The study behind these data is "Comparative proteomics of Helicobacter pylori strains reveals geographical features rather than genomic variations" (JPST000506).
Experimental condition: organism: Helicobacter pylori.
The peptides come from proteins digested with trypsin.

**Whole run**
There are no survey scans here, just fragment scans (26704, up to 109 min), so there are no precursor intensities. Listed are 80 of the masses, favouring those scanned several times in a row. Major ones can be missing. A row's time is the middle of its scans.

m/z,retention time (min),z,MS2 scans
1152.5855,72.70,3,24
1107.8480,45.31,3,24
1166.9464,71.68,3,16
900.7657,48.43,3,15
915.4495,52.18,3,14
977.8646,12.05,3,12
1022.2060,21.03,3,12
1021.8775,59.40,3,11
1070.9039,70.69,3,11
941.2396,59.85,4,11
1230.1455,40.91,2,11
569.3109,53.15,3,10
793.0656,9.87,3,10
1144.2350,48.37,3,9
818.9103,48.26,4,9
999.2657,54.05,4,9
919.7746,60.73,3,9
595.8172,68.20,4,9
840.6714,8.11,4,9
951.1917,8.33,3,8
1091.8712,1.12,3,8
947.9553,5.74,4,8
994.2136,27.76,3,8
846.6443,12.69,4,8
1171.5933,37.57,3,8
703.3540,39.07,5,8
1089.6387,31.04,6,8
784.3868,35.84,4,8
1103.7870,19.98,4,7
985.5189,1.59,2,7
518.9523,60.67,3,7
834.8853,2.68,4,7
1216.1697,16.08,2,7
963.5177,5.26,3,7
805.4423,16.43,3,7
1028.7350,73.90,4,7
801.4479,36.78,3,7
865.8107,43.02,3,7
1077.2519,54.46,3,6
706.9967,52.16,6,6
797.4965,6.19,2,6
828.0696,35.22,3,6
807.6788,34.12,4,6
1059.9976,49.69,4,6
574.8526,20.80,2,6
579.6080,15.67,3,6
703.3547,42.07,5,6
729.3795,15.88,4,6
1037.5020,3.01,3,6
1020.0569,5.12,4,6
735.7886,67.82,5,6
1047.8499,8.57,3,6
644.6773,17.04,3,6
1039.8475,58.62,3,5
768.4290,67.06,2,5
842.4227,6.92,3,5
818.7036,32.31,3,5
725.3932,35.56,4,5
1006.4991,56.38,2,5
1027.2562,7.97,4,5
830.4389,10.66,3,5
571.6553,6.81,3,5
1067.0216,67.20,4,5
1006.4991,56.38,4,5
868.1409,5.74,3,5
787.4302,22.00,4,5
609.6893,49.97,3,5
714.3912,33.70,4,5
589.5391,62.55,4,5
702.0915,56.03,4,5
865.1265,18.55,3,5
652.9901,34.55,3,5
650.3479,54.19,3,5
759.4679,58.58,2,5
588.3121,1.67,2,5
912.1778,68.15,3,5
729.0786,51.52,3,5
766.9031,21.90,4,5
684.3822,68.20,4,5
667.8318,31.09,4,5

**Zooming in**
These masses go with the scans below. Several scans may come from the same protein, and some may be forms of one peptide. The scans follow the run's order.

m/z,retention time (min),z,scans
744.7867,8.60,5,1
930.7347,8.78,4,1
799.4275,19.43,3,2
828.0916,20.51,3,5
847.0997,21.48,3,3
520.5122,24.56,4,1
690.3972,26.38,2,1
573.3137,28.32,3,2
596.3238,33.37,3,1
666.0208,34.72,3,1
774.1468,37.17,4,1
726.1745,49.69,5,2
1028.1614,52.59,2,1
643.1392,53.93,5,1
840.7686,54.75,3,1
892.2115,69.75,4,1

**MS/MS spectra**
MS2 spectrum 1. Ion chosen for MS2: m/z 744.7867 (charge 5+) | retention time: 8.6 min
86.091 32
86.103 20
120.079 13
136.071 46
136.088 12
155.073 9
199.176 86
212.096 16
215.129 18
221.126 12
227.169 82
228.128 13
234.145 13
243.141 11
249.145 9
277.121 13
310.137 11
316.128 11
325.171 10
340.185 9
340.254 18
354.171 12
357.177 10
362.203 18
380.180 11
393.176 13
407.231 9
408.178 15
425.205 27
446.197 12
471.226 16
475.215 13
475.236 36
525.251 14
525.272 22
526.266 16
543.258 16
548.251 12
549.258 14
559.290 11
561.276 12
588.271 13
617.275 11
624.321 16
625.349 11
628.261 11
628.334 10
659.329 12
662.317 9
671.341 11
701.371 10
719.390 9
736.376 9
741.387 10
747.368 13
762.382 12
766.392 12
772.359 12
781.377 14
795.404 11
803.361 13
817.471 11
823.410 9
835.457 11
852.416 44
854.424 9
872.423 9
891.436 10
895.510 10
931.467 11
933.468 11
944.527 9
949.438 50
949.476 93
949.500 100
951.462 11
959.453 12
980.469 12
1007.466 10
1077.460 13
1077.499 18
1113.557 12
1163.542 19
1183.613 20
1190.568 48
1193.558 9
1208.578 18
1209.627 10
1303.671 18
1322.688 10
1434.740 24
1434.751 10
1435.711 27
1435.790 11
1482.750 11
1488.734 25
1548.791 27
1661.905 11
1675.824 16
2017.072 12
Likeliest peptide: LILPSMIEHNQGTIINLGSIAGTYAYPGGNVYGASK
Chance of being right: 0.90
Close rivals: none
Protein: Oxidoreductase (AA973_04875, A0A1A9H932)
What each peak is:
234.145  y(2)
362.203  y(4)
525.272  y(5)
795.404  y(8)
852.416  y(9)
949.476  y(10)
475.236  y(10)²⁺
340.254  b(3)
1434.740  b(13)
944.527  b(17)²⁺
1434.751  b(27)²⁺
1548.791  b(30)²⁺
931.467  y(10)-H2O
548.251  y(11)-NH3²⁺
1482.750  b(29)-H2O²⁺
741.387  precursor-NH3⁵⁺
393.176  int. AGTY

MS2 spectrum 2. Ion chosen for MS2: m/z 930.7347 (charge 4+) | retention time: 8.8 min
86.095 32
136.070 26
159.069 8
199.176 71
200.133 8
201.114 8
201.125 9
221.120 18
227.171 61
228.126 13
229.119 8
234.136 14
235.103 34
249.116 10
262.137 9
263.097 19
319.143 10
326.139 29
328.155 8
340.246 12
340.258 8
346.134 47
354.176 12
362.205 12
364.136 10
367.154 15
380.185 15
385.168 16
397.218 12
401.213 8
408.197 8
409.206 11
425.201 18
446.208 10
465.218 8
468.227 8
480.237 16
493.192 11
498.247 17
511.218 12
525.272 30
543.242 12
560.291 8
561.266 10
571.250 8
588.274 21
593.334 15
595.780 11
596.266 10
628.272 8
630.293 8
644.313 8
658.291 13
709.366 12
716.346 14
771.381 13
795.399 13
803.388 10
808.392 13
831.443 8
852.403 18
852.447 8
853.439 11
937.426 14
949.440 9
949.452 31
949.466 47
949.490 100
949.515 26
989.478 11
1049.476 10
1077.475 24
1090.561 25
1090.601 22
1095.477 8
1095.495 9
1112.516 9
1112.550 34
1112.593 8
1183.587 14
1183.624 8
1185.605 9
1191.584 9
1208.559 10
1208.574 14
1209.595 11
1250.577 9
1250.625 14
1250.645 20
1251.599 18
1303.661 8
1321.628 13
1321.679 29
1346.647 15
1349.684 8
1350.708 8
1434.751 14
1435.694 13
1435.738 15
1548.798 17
The same neutral mass as scan 1, in a different charge state and at about the same time. Shared peaks include that scan's b(3), b(13), b(30)²⁺, y(4), y(5), y(8) and y(10).
Likeliest peptide: LILPSMIEHNQGTIINLGSIAGTYAYPGGNVYGASK
Chance of being right: 0.90
Close rivals: none
Protein: Oxidoreductase (AA973_04875, A0A1A9H932)
What each peak is:
362.205  y(4)
525.272  y(5)
795.399  y(8)
949.466  y(10)
1112.550  y(11)
1183.587  y(12)
1346.647  y(13)
340.258  b(3)
1434.751  b(13)
1548.798  b(30)²⁺
1095.495  y(11)-NH3
1185.605  y(24)-NH3²⁺
709.366  b(13)-NH3²⁺
86.095  L/I immonium

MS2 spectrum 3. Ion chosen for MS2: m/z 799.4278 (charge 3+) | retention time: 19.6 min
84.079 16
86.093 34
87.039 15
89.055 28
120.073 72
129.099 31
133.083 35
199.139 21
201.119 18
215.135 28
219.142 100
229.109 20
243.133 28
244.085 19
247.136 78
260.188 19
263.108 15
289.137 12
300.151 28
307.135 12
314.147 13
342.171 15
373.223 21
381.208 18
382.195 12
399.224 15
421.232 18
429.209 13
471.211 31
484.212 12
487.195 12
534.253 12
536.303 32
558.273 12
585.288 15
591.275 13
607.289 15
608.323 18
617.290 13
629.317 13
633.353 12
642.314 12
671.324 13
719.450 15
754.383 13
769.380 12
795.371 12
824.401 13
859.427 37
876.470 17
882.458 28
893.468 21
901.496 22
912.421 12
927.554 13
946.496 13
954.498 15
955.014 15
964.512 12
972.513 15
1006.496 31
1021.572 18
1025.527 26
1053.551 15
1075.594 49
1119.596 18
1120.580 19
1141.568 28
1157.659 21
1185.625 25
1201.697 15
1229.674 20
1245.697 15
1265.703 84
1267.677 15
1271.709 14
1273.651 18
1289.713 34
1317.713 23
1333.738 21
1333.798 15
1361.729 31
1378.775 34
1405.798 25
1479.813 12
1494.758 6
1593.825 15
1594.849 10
Likeliest peptide: FVLENNLSTLPFKDELEFLK
Chance of being right: 0.90
Close rivals: none
Protein: a variant or close relative of Protein hydE (BIZ48_03040, A0A1Q9J9Z3)
What each peak is:
536.303  y(4)
893.468  y(7)
1021.572  y(8)
1265.703  y(10)
633.353  y(10)²⁺
1378.775  y(11)
1479.813  y(12)
954.498  y(16)²⁺
1075.594  y(18)²⁺
381.208  y(6)-NH3²⁺
1361.729  y(11)-NH3

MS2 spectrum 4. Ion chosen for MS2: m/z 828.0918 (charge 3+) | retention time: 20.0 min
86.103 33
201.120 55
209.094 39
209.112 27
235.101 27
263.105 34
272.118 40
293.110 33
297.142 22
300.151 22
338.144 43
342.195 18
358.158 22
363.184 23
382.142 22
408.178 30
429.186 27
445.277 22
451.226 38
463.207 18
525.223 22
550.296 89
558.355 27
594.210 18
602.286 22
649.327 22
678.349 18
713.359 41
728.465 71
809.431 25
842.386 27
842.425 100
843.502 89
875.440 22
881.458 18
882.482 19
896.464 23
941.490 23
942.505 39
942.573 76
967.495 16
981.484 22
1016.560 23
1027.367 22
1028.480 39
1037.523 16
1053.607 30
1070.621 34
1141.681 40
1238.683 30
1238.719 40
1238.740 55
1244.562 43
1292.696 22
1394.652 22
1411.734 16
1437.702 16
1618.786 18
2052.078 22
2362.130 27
Likeliest peptide: AHELVYEWDTPAQVDGILNALK
Chance of being right: 0.90
Close rivals: none
Protein: Uncharacterized aminotransferase jhp_0673 (jhp_0673, Q9ZLA7)
What each peak is:
445.277  y(4)
558.355  y(5)
728.465  y(7)
843.502  y(8)
942.573  y(9)
1070.621  y(10)
1238.719  y(12)
338.144  b(3)
451.226  b(4)
550.296  b(5)
713.359  b(6)
1028.480  b(8)
1244.562  b(10)
1053.607  y(10)-NH3
1394.652  b(12)-H2O

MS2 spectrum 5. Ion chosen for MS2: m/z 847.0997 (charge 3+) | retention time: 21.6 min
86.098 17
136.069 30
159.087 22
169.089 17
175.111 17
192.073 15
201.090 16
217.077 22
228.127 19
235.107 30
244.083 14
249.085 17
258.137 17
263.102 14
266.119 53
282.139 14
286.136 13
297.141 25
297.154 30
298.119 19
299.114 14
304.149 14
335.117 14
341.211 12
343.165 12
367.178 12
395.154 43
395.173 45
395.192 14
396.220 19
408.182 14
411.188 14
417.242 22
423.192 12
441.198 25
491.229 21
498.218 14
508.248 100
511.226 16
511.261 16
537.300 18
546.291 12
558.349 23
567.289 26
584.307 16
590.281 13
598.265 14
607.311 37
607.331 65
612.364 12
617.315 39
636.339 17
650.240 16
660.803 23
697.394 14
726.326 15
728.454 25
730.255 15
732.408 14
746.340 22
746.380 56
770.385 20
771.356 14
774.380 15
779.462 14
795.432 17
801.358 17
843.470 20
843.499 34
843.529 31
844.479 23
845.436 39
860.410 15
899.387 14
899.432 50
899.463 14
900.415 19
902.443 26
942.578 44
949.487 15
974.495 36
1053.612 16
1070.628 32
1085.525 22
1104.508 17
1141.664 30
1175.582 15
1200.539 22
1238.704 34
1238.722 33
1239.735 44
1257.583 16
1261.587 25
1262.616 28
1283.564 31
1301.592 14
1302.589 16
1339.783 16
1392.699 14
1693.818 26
Relative to scan 4, this peptide measures about 57.02 Da heavier. Recurring here: that scan's y(7), y(8), y(9), y(10) and y(12). Shifted by that mass: scan 4's b(3) to 395.173, b(4) to 508.248, b(5) to 607.311, b(6) to 770.385, b(8) to 1085.525.
Likeliest peptide: [Carbamidomethyl]-AHELVYEWDTPAQVDGILNALK
Chance of being right: 0.60
Close rivals: AH[Carbamidomethyl]ELVYEWDTPAQVDGILNALK (0.10)
The doubt is over which residue is modified.
Protein: Uncharacterized aminotransferase jhp_0673 (jhp_0673, Q9ZLA7), if the peptide is right
What each peak is, taking the likeliest candidate:
728.454  y(7)
843.499  y(8)
942.578  y(9)
1070.628  y(10)
1141.664  y(11)
1238.704  y(12)
1339.783  y(13)
395.173  b(3)
508.248  b(4)
607.311  b(5)
770.385  b(6)
899.432  b(7)
1085.525  b(8)
1200.539  b(9)
1301.592  b(10)
1053.612  y(10)-NH3
1283.564  b(10)-H2O
726.326  b(12)-H2O²⁺
367.178  a(3)
343.165  int. QVD
86.098  L/I immonium
1302.589  b(10)+i

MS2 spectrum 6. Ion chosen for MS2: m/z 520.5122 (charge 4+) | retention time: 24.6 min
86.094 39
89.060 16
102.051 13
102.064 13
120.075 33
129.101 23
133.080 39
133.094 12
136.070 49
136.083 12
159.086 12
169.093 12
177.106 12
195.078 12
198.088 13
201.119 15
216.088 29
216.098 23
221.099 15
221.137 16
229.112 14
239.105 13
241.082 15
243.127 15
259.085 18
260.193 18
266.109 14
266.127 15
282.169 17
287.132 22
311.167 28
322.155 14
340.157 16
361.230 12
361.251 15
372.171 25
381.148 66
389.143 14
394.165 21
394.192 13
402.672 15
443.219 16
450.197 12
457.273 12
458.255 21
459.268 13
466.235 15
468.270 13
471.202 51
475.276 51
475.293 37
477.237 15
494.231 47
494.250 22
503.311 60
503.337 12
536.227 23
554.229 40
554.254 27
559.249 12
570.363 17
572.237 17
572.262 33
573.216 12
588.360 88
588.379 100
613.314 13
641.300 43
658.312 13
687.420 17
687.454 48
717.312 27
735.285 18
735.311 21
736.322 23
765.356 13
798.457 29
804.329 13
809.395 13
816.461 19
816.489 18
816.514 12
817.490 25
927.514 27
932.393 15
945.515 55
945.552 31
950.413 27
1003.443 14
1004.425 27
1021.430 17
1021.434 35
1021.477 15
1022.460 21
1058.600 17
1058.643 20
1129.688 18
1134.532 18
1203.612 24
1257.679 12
Likeliest peptide: HTTMTYSQALEEVLNTLK
Chance of being right: 0.99
Close rivals: none
Protein: M3 family oligoendopeptidase (F7218_01730, A0A7K1NZH6)
What each peak is:
260.193  y(2)
361.251  y(3)
475.293  y(4)
588.379  y(5)
816.489  y(7)
945.515  y(8)
1058.600  y(9)
340.157  b(3)
471.202  b(4)
735.311  b(6)
950.413  b(8)
1021.434  b(9)
1134.532  b(10)
129.101  y(1)-H2O
457.273  y(4)-H2O
458.255  y(4)-NH3
570.363  y(5)-H2O
798.457  y(7)-H2O
927.514  y(8)-H2O
221.099  b(2)-H2O
322.155  b(3)-H2O
554.229  b(5)-H2O
717.312  b(6)-H2O
804.329  b(7)-H2O
402.672  b(7)-H2O²⁺
932.393  b(8)-H2O
1003.443  b(9)-H2O
1004.425  b(9)-NH3
559.249  b(10)-NH3²⁺
450.197  int. YSQA
86.094  L/I immonium

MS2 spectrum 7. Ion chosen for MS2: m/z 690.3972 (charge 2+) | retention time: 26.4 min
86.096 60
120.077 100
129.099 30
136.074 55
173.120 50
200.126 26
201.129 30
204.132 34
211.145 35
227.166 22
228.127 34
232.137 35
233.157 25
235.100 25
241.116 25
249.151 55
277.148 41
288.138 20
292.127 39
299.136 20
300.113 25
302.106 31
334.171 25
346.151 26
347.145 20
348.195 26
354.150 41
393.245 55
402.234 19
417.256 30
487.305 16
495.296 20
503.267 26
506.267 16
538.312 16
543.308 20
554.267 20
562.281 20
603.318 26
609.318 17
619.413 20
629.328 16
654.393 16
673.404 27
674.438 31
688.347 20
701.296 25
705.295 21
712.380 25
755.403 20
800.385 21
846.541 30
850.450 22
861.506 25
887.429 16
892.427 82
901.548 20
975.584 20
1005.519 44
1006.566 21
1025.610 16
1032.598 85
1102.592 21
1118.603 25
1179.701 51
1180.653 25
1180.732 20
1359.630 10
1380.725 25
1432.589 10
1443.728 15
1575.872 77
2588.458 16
Likeliest peptide: SLFGENLLLFVK
Chance of being right: 0.50
Close rivals: SLFGENLILFVK (0.50)
I/L variants: identical fragment masses.
Protein: Uncharacterized protein (BCM300_00991, A0A238GW34)
What each peak is, taking the likeliest candidate:
393.245  y(3)
619.413  y(5)
846.541  y(7)
975.584  y(8)
1032.598  y(9)
1179.701  y(10)
348.195  b(3)
86.096  L/I immonium

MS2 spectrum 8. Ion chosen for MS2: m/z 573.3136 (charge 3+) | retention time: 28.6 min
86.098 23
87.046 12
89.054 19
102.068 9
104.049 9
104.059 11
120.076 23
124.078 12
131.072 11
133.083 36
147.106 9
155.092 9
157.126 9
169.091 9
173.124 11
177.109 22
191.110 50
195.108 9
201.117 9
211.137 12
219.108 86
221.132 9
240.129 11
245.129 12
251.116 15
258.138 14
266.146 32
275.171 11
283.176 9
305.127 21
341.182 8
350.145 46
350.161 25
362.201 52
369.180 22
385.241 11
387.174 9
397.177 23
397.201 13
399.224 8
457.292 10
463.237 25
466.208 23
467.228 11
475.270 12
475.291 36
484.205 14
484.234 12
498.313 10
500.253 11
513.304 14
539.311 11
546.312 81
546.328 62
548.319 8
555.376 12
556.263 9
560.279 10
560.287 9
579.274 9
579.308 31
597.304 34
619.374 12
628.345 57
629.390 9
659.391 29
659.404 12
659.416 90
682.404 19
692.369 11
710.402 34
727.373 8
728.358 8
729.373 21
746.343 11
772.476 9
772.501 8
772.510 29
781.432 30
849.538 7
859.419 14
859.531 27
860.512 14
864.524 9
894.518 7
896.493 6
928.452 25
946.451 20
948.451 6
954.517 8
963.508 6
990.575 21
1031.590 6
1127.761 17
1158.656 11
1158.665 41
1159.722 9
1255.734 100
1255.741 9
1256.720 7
Likeliest peptide: AFMLPPAMSLIALSQK
Chance of being right: 0.99
Close rivals: none
Protein: Uncharacterized aminotransferase jhp_0673 (jhp_0673, Q9ZLA7)
What each peak is:
275.171  y(2)
362.201  y(3)
475.291  y(4)
546.328  y(5)
659.404  y(6)
772.501  y(7)
859.531  y(8)
990.575  y(9)
1158.656  y(11)
628.345  y(12)²⁺
463.237  b(4)
560.287  b(5)
859.419  b(8)
946.451  b(9)
928.452  b(9)-H2O
500.253  int. PAMSL
597.304  int. PPAMSL
86.098  L/I immonium

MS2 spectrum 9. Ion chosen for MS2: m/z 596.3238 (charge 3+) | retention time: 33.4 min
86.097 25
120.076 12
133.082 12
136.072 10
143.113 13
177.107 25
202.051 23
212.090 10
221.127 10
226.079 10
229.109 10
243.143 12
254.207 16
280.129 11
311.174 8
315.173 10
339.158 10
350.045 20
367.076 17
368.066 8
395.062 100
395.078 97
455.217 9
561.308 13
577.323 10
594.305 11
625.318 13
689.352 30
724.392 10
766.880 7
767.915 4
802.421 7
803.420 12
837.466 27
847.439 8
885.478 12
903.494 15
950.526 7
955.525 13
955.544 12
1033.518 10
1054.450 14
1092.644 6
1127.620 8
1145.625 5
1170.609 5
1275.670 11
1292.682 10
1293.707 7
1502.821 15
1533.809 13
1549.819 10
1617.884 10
Likeliest peptide: GINPLFLETLENLE[Carbamidomethyl]K
Chance of being right: 0.25
Close rivals: GINPLFLETLENLEK[Carbamidomethyl] (0.10); GINPLFLETLE[Carbamidomethyl]NLEK (0.05)
The doubt is over which residue is modified.
Protein: Phosphogluconate dehydratase (edd, Q9ZKB3), if the peptide is right
What each peak is, taking the likeliest candidate:
689.352  y(5)
802.421  y(6)
903.494  y(7)
1145.625  y(9)
1292.682  y(10)
1502.821  y(12)
577.323  y(14)³⁺
315.173  y(2)-H2O
885.478  y(7)-H2O
1127.620  y(9)-H2O
1275.670  y(10)-NH3
86.097  L/I immonium

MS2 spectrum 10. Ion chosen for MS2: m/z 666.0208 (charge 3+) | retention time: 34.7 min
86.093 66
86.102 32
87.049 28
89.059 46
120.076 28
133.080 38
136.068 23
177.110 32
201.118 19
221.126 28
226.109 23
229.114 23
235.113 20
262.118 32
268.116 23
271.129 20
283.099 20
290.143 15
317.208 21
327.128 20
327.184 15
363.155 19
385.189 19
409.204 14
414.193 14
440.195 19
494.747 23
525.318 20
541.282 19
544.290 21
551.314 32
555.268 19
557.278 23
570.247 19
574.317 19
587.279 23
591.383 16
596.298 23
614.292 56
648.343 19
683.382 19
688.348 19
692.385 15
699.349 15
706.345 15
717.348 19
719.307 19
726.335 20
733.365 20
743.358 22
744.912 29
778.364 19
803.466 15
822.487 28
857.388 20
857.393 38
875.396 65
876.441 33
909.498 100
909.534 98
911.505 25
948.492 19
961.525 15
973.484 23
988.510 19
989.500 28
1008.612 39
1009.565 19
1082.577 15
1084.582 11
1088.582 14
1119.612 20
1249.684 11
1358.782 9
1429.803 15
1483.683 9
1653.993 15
Likeliest peptide: [Carbamidomethyl]-VNNQTFNLVSGTLSFLGK
Chance of being right: 0.40
Close rivals: none
Protein: Uncharacterized protein (B0X64_08865, A0A0L0Q0X5), if the peptide is right
What each peak is:
551.314  y(5)
822.487  y(8)
909.498  y(9)
385.189  b(3)
614.292  b(5)
875.396  b(7)
683.382  y(13)-NH3²⁺
743.358  b(6)-H2O
857.388  b(7)-H2O

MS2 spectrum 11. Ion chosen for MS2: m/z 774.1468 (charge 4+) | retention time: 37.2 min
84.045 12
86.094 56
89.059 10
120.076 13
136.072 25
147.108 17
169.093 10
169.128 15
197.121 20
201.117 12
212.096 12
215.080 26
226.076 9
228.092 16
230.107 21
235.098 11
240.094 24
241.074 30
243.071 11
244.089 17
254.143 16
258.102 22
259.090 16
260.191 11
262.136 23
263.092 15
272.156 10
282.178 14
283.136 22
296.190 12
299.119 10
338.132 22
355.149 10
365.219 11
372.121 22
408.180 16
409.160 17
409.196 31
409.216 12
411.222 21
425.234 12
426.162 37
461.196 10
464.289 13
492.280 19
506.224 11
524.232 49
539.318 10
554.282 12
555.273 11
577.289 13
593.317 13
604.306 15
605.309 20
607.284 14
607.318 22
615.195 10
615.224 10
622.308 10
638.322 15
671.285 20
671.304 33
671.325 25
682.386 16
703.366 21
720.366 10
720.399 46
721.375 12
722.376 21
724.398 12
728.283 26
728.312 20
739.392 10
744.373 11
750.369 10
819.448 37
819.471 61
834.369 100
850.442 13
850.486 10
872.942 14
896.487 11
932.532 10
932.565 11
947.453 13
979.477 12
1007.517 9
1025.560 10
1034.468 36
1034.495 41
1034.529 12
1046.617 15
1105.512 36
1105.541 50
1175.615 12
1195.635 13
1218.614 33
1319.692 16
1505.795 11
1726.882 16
Likeliest peptide: QEPAPVVEEKPAIESGTIIASIYFDFDK
Chance of being right: 0.99
Close rivals: none
Protein: OmpA family protein (F7218_06335, A0A7K1P178)
What each peak is:
262.136  y(2)
409.216  y(3)
524.232  y(4)
671.304  y(5)
834.369  y(6)
947.453  y(7)
1034.495  y(8)
1105.512  y(9)
1218.614  y(10)
622.308  b(6)
721.375  b(7)
850.442  b(8)
979.477  b(9)
554.282  b(10)²⁺
638.322  b(12)²⁺
240.094  b(2)-H2O
338.132  b(3)-NH3
408.180  b(4)-H2O
506.224  b(5)-NH3
604.306  b(6)-H2O
703.366  b(7)-H2O
872.942  b(17)-H2O²⁺
365.219  int. PAPV
411.222  int. PAIE
464.289  int. PAPVV
84.045  E-H2O immonium
86.094  L/I immonium

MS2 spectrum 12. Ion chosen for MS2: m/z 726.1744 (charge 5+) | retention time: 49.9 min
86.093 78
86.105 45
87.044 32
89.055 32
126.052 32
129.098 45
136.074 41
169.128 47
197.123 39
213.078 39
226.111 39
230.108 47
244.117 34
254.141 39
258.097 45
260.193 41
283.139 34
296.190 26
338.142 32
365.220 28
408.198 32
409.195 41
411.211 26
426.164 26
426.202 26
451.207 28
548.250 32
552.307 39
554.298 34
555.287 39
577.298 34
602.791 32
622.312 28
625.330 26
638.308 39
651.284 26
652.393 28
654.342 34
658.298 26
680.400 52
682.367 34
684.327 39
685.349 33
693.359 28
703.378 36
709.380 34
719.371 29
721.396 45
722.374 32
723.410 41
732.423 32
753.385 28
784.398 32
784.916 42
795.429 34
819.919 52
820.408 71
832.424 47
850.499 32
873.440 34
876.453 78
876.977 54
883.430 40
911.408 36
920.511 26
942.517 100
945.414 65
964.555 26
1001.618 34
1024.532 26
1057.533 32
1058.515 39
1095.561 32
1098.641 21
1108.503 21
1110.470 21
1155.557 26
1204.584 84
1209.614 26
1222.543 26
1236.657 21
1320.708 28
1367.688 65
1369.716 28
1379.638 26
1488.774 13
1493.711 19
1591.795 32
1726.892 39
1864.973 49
Against scan 11, the neutral mass is about 533.28 Da heavier. Shared peaks include scan 11's b(6). Shifted by that mass: that scan's y(2) to 795.429 (y(6) here), y(4) to 1057.533 (y(8) here), y(5) to 1204.584 (y(9) here).
Likeliest peptide: QEPAPVVEEKPAIESGTIIASIYFDFDKYEIK
Chance of being right: 0.90
Close rivals: none
Protein: OmpA family protein (F7218_06335, A0A7K1P178)
What each peak is:
260.193  y(2)
552.307  y(4)
680.400  y(5)
795.429  y(6)
942.517  y(7)
1057.533  y(8)
1204.584  y(9)
602.791  y(9)²⁺
684.327  y(10)²⁺
784.398  y(12)²⁺
819.919  y(13)²⁺
876.453  y(14)²⁺
1864.973  y(15)
426.202  b(4)
622.312  b(6)
721.396  b(7)
554.298  b(10)²⁺
338.142  b(3)-NH3
703.378  b(7)-H2O
832.424  b(8)-H2O
873.440  b(17)-NH3²⁺
365.220  int. PAPV
136.074  Y immonium

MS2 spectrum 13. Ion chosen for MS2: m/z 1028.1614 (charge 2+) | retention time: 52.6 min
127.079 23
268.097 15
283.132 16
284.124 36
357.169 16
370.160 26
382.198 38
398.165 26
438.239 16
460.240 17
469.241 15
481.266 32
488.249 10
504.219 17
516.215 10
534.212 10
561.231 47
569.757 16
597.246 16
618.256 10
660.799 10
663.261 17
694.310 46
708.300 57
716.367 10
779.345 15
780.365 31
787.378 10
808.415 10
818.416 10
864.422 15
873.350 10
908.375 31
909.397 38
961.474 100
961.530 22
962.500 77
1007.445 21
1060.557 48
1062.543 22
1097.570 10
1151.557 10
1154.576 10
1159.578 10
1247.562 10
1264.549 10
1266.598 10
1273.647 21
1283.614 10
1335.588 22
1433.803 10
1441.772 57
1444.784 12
Likeliest peptide: no peptide assigned

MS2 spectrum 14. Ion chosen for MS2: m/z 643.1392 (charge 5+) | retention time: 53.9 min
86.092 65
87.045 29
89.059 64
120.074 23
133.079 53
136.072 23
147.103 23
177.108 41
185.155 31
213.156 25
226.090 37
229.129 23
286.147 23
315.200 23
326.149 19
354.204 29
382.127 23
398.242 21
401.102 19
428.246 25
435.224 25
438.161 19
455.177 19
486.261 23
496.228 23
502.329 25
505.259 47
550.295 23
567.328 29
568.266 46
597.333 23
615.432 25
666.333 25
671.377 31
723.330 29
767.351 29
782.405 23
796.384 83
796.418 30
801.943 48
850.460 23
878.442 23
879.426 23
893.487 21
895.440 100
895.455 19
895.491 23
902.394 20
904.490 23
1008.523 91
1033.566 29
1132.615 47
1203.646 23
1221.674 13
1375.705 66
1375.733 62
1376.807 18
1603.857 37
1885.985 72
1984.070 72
Likeliest peptide: [Acetyl]-M[Oxidation]DQEILDVLIVGAGPGGIATAVEC[Carbamidomethyl]EIAGVKK
Chance of being right: 0.90
Close rivals: none
Protein: NAD(P)/FAD-dependent oxidoreductase (RGC53_06330, A0AAW8XE08)
What each peak is:
502.329  y(5)
615.432  y(6)
904.490  y(8)
1132.615  y(10)
1203.646  y(11)
1375.733  y(13)
801.943  y(16)²⁺
850.460  y(17)²⁺
1984.070  y(21)

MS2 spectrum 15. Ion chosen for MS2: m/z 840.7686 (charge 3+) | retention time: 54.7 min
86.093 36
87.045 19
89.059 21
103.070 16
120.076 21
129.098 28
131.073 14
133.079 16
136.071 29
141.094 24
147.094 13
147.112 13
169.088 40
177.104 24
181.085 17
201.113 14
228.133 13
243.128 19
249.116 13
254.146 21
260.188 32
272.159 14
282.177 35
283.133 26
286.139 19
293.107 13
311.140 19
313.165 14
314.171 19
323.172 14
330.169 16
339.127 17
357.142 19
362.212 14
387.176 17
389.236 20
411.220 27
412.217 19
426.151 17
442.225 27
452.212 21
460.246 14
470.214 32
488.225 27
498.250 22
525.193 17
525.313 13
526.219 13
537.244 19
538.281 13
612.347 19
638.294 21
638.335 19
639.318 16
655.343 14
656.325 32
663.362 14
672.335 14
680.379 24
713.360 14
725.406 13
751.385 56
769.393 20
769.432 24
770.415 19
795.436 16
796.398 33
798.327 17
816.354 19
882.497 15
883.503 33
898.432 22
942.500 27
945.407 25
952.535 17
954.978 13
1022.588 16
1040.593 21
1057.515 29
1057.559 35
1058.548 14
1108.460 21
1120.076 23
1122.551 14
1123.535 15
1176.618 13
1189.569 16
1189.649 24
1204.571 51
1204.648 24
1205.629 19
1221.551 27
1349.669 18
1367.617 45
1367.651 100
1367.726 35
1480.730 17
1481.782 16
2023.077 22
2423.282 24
Relative to scan 12, the neutral mass is about 1106.55 Da lighter. Recurring here: that scan's y(6), y(7), y(8) and y(9).
Likeliest peptide: PAIESGTIIASIYFDFDKYEIK
Chance of being right: 0.99
Close rivals: none
Protein: OmpA family protein (F7218_06335, A0A7K1P178)
What each peak is:
147.112  y(1)
389.236  y(3)
795.436  y(6)
942.500  y(7)
1057.515  y(8)
1204.571  y(9)
1367.651  y(10)
1480.730  y(11)
2023.077  y(17)
1120.076  y(19)²⁺
1176.618  y(20)²⁺
2423.282  y(21)
282.177  b(3)
411.220  b(4)
498.250  b(5)
656.325  b(7)
882.497  b(9)
663.362  y(5)-NH3
751.385  b(8)-H2O
1122.551  b(20)-NH3²⁺
272.159  int. GTI
314.171  int. AIE
86.093  L/I immonium

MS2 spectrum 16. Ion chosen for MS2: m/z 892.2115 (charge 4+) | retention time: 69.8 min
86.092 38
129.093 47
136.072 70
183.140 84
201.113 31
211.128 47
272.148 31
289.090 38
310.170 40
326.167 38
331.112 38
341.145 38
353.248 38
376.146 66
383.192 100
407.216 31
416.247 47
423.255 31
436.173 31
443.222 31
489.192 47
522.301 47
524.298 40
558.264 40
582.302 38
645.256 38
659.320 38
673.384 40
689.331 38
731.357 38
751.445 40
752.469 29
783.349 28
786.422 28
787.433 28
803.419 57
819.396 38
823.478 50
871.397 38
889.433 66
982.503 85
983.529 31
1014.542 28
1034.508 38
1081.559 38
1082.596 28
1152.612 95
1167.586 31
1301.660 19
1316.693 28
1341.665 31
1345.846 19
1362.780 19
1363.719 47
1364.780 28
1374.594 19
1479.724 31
Likeliest peptide: AEIM[Oxidation]DLLSPIGGVYQAGTLSGNPLAVC[Carbamidomethyl]AGLSALYK
Chance of being right: 0.60
Close rivals: none
Protein: Glutamate-1-semialdehyde 2,1-aminomutase (hemL, Q9ZMD0), if the peptide is right
What each peak is:
310.170  y(2)
423.255  y(3)
751.445  y(7)
982.503  y(9)
1081.559  y(10)
1152.612  y(11)
689.331  b(6)
889.433  b(8)

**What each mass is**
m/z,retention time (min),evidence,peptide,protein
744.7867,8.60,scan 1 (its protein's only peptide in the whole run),LILPSMIEHNQGTIINLGSIAGTYAYPGGNVYGASK,Oxidoreductase (A0A1A9H932) (rests on one peptide)
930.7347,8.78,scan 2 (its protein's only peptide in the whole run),LILPSMIEHNQGTIINLGSIAGTYAYPGGNVYGASK,Oxidoreductase (A0A1A9H932) (rests on one peptide)
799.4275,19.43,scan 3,FVLENNLSTLPFKDELEFLK,a variant or close relative of Protein hydE (A0A1Q9J9Z3)
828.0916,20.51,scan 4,AHELVYEWDTPAQVDGILNALK,jhp_0673
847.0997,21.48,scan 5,[Carbamidomethyl]-AHELVYEWDTPAQVDGILNALK (uncertain),"jhp_0673, if the peptide is right"
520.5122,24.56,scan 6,HTTMTYSQALEEVLNTLK,M3 family oligoendopeptidase (A0A7K1NZH6)
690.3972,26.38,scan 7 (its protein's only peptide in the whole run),SLFGENLLLFVK (I or L uncertain),Uncharacterized protein (A0A238GW34) (rests on one peptide)
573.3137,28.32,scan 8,AFMLPPAMSLIALSQK,jhp_0673
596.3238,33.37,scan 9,GINPLFLETLENLE[Carbamidomethyl]K (only a guess),"edd, if the peptide is right"
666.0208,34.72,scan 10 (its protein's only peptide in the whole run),[Carbamidomethyl]-VNNQTFNLVSGTLSFLGK (only a guess),"Uncharacterized protein (A0A0L0Q0X5), if the peptide is right (rests on one peptide)"
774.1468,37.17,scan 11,QEPAPVVEEKPAIESGTIIASIYFDFDK,OmpA family protein (A0A7K1P178)
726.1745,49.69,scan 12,QEPAPVVEEKPAIESGTIIASIYFDFDKYEIK,OmpA family protein (A0A7K1P178)
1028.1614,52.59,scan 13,unassigned,-
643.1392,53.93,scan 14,[Acetyl]-M[Oxidation]DQEILDVLIVGAGPGGIATAVEC[Carbamidomethyl]EIAGVKK,NAD(P)/FAD-dependent oxidoreductase (A0AAW8XE08)
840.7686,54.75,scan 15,PAIESGTIIASIYFDFDKYEIK,OmpA family protein (A0A7K1P178)
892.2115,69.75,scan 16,AEIM[Oxidation]DLLSPIGGVYQAGTLSGNPLAVC[Carbamidomethyl]AGLSALYK (uncertain),"hemL, if the peptide is right"

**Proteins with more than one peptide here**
- Scans 4 and 8: 2 peptides of Uncharacterized aminotransferase jhp_0673 (jhp_0673, Q9ZLA7). These scans cover residues 97-118 and 185-200 of its 369 residues. Scan 5 may belong here too.
- Scans 11, 12 and 15: 3 peptides of OmpA family protein (F7218_06335, A0A7K1P178). These scans cover residues 55-86 of its 179 residues.